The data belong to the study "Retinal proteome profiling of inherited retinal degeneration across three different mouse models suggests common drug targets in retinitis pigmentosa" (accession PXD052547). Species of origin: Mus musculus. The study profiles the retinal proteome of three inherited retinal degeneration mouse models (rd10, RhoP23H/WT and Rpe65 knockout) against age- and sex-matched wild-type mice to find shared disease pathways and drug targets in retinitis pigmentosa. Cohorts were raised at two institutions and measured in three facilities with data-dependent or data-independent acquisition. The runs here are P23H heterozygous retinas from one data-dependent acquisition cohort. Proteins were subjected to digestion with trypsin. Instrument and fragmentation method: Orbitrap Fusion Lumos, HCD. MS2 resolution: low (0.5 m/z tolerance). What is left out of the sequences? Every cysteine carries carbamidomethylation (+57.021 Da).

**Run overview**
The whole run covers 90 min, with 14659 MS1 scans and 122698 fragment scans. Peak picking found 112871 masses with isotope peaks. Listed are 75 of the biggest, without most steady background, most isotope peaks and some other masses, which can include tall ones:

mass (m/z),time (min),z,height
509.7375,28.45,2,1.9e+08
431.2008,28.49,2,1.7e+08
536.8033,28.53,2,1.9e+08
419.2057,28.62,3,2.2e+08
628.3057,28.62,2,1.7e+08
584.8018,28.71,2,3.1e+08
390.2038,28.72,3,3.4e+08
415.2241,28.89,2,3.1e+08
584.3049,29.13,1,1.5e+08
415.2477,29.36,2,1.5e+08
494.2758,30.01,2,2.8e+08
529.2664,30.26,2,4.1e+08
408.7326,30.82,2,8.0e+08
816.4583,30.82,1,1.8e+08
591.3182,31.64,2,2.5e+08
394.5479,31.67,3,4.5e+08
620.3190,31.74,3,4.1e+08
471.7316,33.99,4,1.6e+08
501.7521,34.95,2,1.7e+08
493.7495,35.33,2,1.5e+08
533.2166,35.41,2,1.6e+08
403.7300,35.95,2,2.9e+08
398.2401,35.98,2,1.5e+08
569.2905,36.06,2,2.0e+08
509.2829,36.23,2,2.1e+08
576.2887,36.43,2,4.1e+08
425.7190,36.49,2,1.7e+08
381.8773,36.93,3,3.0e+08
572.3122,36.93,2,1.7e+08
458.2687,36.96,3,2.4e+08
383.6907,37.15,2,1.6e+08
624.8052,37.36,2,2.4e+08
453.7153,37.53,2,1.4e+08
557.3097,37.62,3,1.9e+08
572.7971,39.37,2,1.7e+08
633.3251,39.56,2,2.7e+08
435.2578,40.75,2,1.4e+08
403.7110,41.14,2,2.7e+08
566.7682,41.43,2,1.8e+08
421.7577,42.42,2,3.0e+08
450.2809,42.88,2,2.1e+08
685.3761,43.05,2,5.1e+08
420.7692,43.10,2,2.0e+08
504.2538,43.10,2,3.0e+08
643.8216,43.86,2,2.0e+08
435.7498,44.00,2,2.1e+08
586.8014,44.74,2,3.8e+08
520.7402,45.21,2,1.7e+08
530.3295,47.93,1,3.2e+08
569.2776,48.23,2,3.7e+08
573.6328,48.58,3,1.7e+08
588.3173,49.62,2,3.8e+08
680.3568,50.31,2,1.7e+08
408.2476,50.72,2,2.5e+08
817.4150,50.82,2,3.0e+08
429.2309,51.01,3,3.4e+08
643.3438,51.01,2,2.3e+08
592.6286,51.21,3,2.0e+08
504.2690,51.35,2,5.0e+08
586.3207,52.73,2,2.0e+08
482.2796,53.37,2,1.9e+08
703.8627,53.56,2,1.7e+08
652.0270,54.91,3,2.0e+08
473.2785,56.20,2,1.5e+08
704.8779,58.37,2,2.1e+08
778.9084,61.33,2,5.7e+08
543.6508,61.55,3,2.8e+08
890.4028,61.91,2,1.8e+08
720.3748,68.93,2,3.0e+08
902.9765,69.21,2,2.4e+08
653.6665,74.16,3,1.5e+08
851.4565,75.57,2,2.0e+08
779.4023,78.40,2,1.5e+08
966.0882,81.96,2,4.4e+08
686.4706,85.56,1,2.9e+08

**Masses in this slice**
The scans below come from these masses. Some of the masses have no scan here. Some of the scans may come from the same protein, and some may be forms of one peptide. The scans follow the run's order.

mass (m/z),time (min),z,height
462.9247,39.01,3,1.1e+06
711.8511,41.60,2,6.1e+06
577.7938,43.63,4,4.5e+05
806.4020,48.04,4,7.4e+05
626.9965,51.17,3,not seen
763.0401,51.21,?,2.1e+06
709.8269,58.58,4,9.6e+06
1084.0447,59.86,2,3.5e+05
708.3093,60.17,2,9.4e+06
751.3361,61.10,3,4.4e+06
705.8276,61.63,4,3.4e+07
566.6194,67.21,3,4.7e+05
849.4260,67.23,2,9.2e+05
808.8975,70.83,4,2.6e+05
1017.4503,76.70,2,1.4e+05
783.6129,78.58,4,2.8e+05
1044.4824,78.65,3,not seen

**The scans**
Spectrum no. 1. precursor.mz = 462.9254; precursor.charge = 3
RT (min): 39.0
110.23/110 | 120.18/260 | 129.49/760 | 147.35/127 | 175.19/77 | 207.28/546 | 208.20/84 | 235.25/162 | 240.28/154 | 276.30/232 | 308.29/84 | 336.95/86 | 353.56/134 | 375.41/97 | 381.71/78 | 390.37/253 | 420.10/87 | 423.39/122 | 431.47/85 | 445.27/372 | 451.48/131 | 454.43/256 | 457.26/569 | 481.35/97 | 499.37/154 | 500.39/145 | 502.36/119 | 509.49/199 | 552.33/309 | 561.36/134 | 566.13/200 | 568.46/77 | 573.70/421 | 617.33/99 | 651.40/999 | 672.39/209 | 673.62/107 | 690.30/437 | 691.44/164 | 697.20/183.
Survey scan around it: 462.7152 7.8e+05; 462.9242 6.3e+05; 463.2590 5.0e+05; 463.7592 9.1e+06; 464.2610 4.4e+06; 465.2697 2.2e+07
Candidate peptides:
#1 QQIESEVANLKK, probability 99%
Source protein: COP9 signalosome complex subunit 7a (Cops7a, Q9CZ04)
Marked peaks: 147.35: y1 | 240.28: b2-NH3 | 336.95: y6²⁺ | 457.26: parent-H2O³⁺ | 481.35: b4-H2O | 499.37: b4 | 502.36: y4 | 509.49: y9²⁺ | 566.13: y10²⁺ | 568.46: b5-H2O | 573.70: y5 | 672.39: y6

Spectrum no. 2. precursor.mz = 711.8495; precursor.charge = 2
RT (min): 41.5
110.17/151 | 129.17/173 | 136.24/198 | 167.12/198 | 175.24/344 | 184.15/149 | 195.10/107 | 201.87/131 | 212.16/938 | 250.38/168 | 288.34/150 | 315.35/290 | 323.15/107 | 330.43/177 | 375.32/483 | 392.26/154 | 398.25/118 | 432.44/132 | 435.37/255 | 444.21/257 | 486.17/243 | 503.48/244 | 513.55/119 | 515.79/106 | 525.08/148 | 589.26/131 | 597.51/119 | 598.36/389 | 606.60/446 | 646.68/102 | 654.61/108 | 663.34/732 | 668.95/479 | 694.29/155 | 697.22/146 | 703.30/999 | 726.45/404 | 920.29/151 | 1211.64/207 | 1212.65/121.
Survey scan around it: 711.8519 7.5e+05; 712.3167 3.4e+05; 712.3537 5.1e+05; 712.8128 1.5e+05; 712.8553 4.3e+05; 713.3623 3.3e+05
Candidate peptides:
#1 PNYQGHQYFLR, probability 99%
Source protein: Gamma-crystallin B (Crygb, P04344) (or a close relative)
Marked peaks: 110.17: imm H | 136.24: imm Y | 175.24: y1 | 184.15: a2 | 195.10: b2-NH3 | 212.16: b2 | 288.34: y2 | 375.32: b3 | 432.44: y6²⁺ | 435.37: y3 | 486.17: b4-NH3 | 503.48: b4 | 525.08: y8²⁺ | 598.36: y4 | 606.60: y9²⁺ | 663.34: y10²⁺ | 703.30: parent-H2O²⁺ | 726.45: y5 | 1211.64: y9 | 1212.65: y9 13C

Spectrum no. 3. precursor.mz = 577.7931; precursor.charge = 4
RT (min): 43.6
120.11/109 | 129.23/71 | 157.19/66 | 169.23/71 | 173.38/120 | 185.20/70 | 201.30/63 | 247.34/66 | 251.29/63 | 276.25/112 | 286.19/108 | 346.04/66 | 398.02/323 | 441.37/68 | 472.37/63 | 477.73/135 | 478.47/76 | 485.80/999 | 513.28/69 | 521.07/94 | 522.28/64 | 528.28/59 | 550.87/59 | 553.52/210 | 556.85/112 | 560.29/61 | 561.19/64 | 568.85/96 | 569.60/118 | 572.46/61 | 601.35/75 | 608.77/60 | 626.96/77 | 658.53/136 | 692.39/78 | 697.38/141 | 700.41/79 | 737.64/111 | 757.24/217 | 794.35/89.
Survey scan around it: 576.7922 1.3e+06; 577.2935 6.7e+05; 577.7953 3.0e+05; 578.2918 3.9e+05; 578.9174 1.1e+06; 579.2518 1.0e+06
Candidate peptides: no confident match

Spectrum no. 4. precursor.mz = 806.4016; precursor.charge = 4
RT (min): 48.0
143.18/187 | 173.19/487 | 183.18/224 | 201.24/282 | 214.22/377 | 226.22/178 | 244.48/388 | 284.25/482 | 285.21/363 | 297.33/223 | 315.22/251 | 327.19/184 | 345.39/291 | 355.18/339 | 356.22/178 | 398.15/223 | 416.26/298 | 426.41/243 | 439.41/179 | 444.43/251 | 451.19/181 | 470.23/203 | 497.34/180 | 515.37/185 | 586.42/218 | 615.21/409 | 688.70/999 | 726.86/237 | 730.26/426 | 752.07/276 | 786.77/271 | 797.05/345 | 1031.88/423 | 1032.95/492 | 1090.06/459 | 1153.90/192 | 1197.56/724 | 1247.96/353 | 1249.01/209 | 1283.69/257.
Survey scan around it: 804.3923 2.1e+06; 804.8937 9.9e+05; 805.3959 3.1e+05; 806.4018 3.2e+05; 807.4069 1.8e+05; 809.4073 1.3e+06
Candidate peptides:
#1 VTTAAAAAATSQDPEQHLTELREPASGTN(deam)QR, probability 45%
#2 VTTAAAAAATSQDPEQHLTELREPASGTNQ(deam)R, probability 35%
Source protein: COP9 signalosome complex subunit 7a (Cops7a, Q9CZ04), if the peptide is right
Marked peaks, assuming the first: 173.19: a2 | 183.18: b2-H2O | 201.24: b2 | 284.25: b3-H2O | 355.18: b4-H2O | 416.26: y8²⁺ or a5 | 444.43: b5 | 497.34: b6-H2O | 515.37: b6 | 586.42: b7 | 615.21: y11²⁺ | 688.70: y18³⁺ | 730.26: y13²⁺ | 786.77: y14²⁺ | 1032.95: y18²⁺ | 1090.06: y19²⁺ | 1153.90: y20²⁺ | 1197.56: y21²⁺ | 1247.96: y22²⁺ | 1283.69: y23²⁺

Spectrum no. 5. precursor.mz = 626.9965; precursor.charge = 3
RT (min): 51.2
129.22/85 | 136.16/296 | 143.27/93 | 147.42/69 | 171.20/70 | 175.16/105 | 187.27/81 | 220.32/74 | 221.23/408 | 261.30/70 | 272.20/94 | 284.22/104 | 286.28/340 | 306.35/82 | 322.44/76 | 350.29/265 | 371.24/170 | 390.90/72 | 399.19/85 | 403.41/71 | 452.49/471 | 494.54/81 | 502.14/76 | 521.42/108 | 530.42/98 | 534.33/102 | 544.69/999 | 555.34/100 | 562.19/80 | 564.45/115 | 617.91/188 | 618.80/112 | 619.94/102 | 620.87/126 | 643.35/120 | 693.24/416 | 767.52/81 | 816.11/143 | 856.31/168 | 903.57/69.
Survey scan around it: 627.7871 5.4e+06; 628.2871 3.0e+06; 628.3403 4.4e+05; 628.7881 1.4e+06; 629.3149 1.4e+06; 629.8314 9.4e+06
Candidate peptides:
#1 CSPPTLLGNSAHVAQGLR picked at isotope +1, probability 65%
Source protein: Actin-binding LIM protein 2 (Ablim2, Q8BL65), if the peptide is right
Marked peaks: 175.16: y1 | 322.44: y6²⁺ | 390.90: y7²⁺ | 544.69: y16³⁺ or y5 | 555.34: y11²⁺ | 620.87: parent-H2O³⁺ | 643.35: y6 | 767.52: b15²⁺ or y15²⁺ | 816.11: y16²⁺

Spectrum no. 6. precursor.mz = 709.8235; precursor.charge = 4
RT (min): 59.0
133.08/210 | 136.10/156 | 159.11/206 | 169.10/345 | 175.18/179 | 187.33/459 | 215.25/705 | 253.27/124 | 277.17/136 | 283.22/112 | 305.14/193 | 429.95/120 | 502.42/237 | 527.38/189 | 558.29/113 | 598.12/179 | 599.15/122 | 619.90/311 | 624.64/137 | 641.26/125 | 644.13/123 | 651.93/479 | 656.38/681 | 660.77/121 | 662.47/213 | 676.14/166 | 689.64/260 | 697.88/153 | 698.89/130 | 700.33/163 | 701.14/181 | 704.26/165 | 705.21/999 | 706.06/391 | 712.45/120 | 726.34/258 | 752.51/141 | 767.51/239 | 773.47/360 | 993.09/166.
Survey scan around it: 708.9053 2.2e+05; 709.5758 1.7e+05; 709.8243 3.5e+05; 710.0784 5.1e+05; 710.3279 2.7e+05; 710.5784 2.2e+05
Candidate peptides:
#1 VDSGCWM(ox)LYERPN(deam)YQGHQYFLR, probability 40%
#2 VDSGCWM(ox)LYERPNYQ(deam)GHQYFLR, probability 30%
#3 VDSGCWM(ox)LYERPNYQGHQ(deam)YFLR, probability 5%
Source protein: Gamma-crystallin B (Crygb, P04344) (or a close relative), if the peptide is right
Marked peaks, assuming the first: 136.10: imm Y | 159.11: imm W | 175.18: y1 | 215.25: b2 | 527.38: y12³⁺ | 598.12: y4 | 624.64: y14³⁺ | 662.47: y15³⁺ | 705.21: b6 | 706.06: b6 13C | 712.45: y11²⁺ | 726.34: y5 | 773.47: y17³⁺ | 993.09: y15²⁺

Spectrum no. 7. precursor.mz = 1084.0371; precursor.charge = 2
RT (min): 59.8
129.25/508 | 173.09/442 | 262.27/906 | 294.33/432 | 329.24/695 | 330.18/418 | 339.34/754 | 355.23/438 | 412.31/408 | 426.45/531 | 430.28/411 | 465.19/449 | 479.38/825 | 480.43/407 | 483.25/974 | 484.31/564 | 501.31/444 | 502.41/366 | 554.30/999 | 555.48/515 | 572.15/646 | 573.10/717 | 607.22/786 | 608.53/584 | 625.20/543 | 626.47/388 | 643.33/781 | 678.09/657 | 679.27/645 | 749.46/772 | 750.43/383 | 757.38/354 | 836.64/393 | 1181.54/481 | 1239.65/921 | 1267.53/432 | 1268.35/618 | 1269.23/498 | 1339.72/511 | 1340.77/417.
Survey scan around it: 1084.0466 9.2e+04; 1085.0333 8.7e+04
Candidate peptides:
#1 TVQTAAANAASTAATSAAQ(deam)NAFK, probability 50%
#2 TVQTAAANAASTAATSAAQN(deam)AFK, probability 20%
#3 TVQTAAANAASTAATSAAQNAFK picked at isotope +1, probability 5%
Source protein: Secretory carrier-associated membrane protein 1 (Scamp1, Q8K021), if the peptide is right
Marked peaks, assuming the first: 173.09: a2 | 294.33: y2 | 329.24: b3 | 412.31: b4-H2O | 430.28: b4 | 479.38: y4 | 483.25: b5-H2O | 501.31: b5 | 554.30: b6-H2O | 572.15: b6 | 608.53: y5 | 643.33: b7 | 757.38: b8 | 1181.54: y12 | 1268.35: y13 | 1269.23: y13 13C | 1339.72: y14 | 1340.77: y14 13C

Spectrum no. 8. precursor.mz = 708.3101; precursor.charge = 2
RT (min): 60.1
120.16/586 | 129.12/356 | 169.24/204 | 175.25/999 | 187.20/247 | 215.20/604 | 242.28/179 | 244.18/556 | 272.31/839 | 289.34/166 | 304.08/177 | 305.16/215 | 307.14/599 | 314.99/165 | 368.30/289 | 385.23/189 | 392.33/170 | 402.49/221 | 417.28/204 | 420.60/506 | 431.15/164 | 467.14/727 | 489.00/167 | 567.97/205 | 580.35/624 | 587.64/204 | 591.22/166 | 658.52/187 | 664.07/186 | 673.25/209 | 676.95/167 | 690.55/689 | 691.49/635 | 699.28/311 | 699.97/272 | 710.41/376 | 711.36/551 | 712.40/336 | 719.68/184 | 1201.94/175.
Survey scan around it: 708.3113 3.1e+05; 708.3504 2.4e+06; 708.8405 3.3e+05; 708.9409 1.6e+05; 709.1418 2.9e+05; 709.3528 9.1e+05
Candidate peptides:
#1 VDSGCWMLYER, probability 99%
Source protein: Gamma-crystallin B (Crygb, P04344) (or a close relative)
Marked peaks: 175.25: y1 | 187.20: a2 | 215.20: b2 | 304.08: y2 | 467.14: y3 | 580.35: y4 | 699.28: parent-H2O²⁺ | 711.36: y5

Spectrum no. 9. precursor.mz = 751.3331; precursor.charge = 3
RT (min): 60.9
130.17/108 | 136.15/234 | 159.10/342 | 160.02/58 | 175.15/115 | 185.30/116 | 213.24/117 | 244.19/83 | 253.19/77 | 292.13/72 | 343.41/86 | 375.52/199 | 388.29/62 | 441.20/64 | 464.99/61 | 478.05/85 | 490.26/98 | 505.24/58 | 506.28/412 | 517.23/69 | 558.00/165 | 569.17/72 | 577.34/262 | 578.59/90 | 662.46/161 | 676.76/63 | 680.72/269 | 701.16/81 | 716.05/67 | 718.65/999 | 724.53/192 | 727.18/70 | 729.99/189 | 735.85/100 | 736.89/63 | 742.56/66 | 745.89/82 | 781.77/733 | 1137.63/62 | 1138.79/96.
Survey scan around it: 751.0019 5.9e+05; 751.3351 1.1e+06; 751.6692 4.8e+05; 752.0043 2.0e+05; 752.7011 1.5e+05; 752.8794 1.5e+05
Candidate peptides:
#1 RGEYPDYQQWM(ox)GFSDSIR picked at isotope +1, probability 90%
Source protein: Gamma-crystallin B (Crygb, P04344) (or a close relative)
Marked peaks: 136.15: imm Y | 159.10: imm W | 175.15: y1 | 343.41: b3 | 375.52: y3 | 441.20: b7²⁺ | 464.99: y8²⁺ | 490.26: y4 | 505.24: b8²⁺ | 506.28: b4 | 558.00: y9²⁺ | 577.34: y5 | 662.46: b10²⁺ | 718.65: b6 | 724.53: y6 | 727.18: b11-H2O²⁺ | 735.85: b11²⁺ | 781.77: y7 | 1137.63: b9

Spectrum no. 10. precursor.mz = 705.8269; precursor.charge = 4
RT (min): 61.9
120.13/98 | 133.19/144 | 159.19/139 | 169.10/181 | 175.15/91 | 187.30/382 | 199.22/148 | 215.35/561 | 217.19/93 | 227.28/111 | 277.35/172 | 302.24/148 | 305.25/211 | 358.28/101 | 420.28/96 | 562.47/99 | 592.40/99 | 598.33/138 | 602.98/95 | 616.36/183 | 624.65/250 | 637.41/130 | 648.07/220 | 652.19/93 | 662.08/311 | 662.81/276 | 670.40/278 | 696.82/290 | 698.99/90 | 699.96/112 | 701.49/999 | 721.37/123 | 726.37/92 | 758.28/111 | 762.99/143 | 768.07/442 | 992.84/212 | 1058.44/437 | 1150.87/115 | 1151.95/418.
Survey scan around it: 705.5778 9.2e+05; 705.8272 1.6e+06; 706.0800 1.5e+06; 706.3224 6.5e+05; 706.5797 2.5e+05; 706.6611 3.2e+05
Candidate peptides:
#1 VDSGCWMLYERPNYQGHQYFLR picked at isotope +1, probability 65%
#2 VDSGCWMLYERPN(deam)YQGHQYFLR, probability 10%
#3 VDSGCWMLYERPNYQ(deam)GHQYFLR, probability 10%
Source protein: Gamma-crystallin B (Crygb, P04344) (or a close relative)
Marked peaks, assuming the first: 120.13: imm F | 159.19: imm W | 175.15: y1 | 187.30: a2 | 215.35: b2 | 302.24: b3 | 598.33: y4 | 624.65: y14³⁺ | 662.08: y15³⁺ | 701.49: parent-H2O⁴⁺ | 726.37: y5 | 768.07: y17³⁺ | 992.84: y15²⁺ | 1058.44: y16²⁺

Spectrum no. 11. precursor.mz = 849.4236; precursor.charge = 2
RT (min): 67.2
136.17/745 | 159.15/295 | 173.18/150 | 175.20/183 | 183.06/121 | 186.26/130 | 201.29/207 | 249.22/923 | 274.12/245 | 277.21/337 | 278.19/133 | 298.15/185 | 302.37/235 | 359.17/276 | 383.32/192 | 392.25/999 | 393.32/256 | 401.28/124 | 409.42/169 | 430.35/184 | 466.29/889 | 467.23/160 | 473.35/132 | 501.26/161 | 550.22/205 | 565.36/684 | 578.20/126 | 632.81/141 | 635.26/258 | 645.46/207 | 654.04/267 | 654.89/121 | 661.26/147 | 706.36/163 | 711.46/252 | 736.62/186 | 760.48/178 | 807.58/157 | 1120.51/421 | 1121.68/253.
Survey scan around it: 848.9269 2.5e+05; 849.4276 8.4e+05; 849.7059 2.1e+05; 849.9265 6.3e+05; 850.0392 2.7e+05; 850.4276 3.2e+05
Candidate peptides:
#1 YLDWGAANAK(carb)VGSFR, probability 90%
Source protein: Gamma-crystallin B (Crygb, P04344)
Marked peaks: 159.15: imm W | 175.20: y1 | 249.22: a2 | 277.21: b2 | 392.25: b3 | 393.32: b3 13C | 466.29: y4 | 467.23: y4 13C | 550.22: a4 | 565.36: y5 | 578.20: b4 | 635.26: b5 | 654.04: y12²⁺ | 706.36: b6 | 711.46: y13²⁺ | 807.58: y7 | 1120.51: y11 | 1121.68: y11 13C

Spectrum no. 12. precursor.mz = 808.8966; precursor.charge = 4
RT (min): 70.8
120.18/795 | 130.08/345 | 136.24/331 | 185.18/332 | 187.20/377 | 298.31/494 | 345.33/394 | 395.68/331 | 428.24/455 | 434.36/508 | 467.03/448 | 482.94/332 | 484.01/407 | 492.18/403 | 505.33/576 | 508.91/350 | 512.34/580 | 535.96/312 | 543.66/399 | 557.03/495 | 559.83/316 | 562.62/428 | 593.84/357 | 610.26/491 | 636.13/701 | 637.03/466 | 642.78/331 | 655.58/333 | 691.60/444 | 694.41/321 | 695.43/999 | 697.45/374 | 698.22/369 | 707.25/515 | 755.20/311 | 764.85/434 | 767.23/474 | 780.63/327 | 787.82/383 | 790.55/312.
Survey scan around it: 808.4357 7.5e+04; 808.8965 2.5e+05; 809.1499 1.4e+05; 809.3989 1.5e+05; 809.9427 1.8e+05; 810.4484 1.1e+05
Candidate peptides:
#1 QLHEQAM(ox)QFGQLLTHLDTTQQMMASSLK picked at isotope +1, probability 65%
#2 QLHEQAMQFGQLLTHLDTTQQM(ox)MASSLK picked at isotope +1, probability 5%
Source protein: Dynactin subunit 2 (Dctn2, Q99KJ8), if the peptide is right
Marked peaks, assuming the first: 120.18: imm F | 434.36: y4 | 505.33: y5 | 593.84: b10²⁺ or b15³⁺ | 636.13: y6 or b5 | 707.25: b6 | 767.23: y7

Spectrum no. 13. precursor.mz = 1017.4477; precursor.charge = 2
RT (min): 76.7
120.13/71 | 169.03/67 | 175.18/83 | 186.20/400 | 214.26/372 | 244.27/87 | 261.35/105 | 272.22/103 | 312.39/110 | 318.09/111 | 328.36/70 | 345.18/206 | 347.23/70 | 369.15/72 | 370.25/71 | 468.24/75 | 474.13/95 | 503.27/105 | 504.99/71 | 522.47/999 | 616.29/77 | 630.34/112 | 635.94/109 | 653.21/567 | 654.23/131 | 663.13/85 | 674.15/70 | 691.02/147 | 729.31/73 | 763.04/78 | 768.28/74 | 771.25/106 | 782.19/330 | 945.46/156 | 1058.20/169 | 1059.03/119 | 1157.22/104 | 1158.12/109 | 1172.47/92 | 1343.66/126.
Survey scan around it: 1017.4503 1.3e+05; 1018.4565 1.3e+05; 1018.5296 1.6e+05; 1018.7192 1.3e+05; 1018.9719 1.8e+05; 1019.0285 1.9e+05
Candidate peptides:
#1 NVMEGCWVLYEMPSYR, probability 99%
Source protein: Gamma-crystallin B (Crygb, P04344)
Marked peaks: 175.18: y1 | 186.20: a2 | 214.26: b2 | 345.18: b3 | 474.13: b4 | 503.27: a5 | 504.99: y4-NH3 | 522.47: y4 | 653.21: y5 | 654.23: y5 13C | 663.13: a6 | 674.15: b6-NH3 | 691.02: b6 | 782.19: y6 | 945.46: y7 | 1058.20: y8 | 1059.03: y8 13C | 1157.22: y9 | 1343.66: y10

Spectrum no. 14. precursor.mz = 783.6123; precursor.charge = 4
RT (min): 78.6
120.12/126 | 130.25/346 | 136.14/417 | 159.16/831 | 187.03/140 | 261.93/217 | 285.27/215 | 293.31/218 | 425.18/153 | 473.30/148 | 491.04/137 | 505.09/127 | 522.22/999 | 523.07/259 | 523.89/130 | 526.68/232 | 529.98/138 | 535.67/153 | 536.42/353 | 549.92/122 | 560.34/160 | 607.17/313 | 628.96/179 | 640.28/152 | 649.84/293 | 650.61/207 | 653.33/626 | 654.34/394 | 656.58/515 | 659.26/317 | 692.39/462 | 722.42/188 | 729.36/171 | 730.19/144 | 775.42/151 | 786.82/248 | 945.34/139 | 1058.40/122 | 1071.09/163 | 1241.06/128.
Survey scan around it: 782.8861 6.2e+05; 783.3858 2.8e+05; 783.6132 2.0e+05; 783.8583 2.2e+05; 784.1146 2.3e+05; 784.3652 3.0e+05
Relative to scan 13, the neutral mass is about 1097.54 Da heavier. Shared peaks include scan 13's y4, y5, y7 and y8.
Candidate peptides:
#1 FHFSEIHSLNVMEGCWVLYEMPSYR, probability 90%
Source protein: Gamma-crystallin B (Crygb, P04344)
Marked peaks: 120.12: imm F | 136.14: imm Y | 159.16: imm W | 261.93: y4²⁺ | 285.27: b2 | 425.18: y3 | 473.30: y7²⁺ | 522.22: y4 | 523.07: y4 13C | 529.98: y8²⁺ | 549.92: b9²⁺ | 607.17: b10²⁺ | 653.33: y5 | 656.58: b11²⁺ | 659.26: b16³⁺ | 692.39: b17³⁺ | 786.82: b13²⁺ | 945.34: y7 | 1058.40: y8

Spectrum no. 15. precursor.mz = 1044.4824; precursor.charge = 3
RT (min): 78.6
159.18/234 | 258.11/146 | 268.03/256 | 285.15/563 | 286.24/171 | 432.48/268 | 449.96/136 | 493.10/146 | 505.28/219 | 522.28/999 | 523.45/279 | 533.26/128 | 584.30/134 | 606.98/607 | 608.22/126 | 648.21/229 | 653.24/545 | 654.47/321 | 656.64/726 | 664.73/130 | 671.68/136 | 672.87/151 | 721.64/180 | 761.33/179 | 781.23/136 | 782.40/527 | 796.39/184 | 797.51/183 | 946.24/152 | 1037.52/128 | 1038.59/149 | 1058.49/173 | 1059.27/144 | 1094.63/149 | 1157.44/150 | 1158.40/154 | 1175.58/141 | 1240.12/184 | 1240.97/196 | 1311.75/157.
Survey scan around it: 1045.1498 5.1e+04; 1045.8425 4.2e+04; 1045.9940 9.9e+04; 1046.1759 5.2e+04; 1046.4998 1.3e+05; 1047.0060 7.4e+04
Same neutral mass as scan 14, in a different charge state and at about the same time. Recurring here: that scan's b2, b10²⁺, b11²⁺, y4, y5 and y8.
Candidate peptides:
#1 FHFSEIHSLNVMEGCWVLYEMPSYR, probability 99%
Source protein: Gamma-crystallin B (Crygb, P04344)
Marked peaks: 159.18: imm W | 285.15: b2 | 449.96: b7²⁺ | 493.10: b8²⁺ | 505.28: y4-NH3 | 522.28: y4 | 523.45: y4 13C | 606.98: b10²⁺ | 648.21: b5 | 653.24: y5 | 656.64: b11²⁺ | 761.33: b6 | 781.23: y12²⁺ | 782.40: y6 | 1037.52: b17²⁺ | 1038.59: parent-H2O³⁺ | 1058.49: y8 | 1157.44: y9 | 1175.58: b19²⁺ | 1240.12: b20²⁺ | 1311.75: b11

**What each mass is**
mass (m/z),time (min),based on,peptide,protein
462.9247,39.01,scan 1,QQIESEVANLKK,Cops7a
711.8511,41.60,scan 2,PNYQGHQYFLR,Crygb (or a close relative)
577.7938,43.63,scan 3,unassigned,-
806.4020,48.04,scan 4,VTTAAAAAATSQDPEQHLTELREPASGTN(deam)QR (only a guess),"Cops7a, if the peptide is right"
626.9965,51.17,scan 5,CSPPTLLGNSAHVAQGLR picked at isotope +1 (uncertain),"Ablim2, if the peptide is right"
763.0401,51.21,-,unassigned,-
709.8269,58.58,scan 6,VDSGCWM(ox)LYERPN(deam)YQGHQYFLR (only a guess),"Crygb (or a close relative), if the peptide is right"
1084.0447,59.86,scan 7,TVQTAAANAASTAATSAAQ(deam)NAFK (uncertain),"Scamp1, if the peptide is right"
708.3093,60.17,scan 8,VDSGCWMLYER,Crygb (or a close relative)
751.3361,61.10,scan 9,RGEYPDYQQWM(ox)GFSDSIR picked at isotope +1,Crygb (or a close relative)
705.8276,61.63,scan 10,VDSGCWMLYERPNYQGHQYFLR picked at isotope +1 (modification uncertain),Crygb (or a close relative)
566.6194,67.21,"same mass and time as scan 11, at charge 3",YLDWGAANAK(carb)VGSFR,Crygb
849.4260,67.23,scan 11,YLDWGAANAK(carb)VGSFR,Crygb
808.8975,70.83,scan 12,QLHEQAM(ox)QFGQLLTHLDTTQQMMASSLK picked at isotope +1 (uncertain),"Dctn2, if the peptide is right"
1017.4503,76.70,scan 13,NVMEGCWVLYEMPSYR,Crygb
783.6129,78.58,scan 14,FHFSEIHSLNVMEGCWVLYEMPSYR,Crygb
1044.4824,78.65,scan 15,FHFSEIHSLNVMEGCWVLYEMPSYR,Crygb

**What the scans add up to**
- Scans 2, 8, 9, 10, 11, 13, 14 and 15: 7 peptides of Gamma-crystallin B (Crygb, P04344). These scans cover residues 38-77, 117-141 and 155-169 of its 175 residues. 4 of the peptides could also come from a close relative. Scan 6 may belong here too.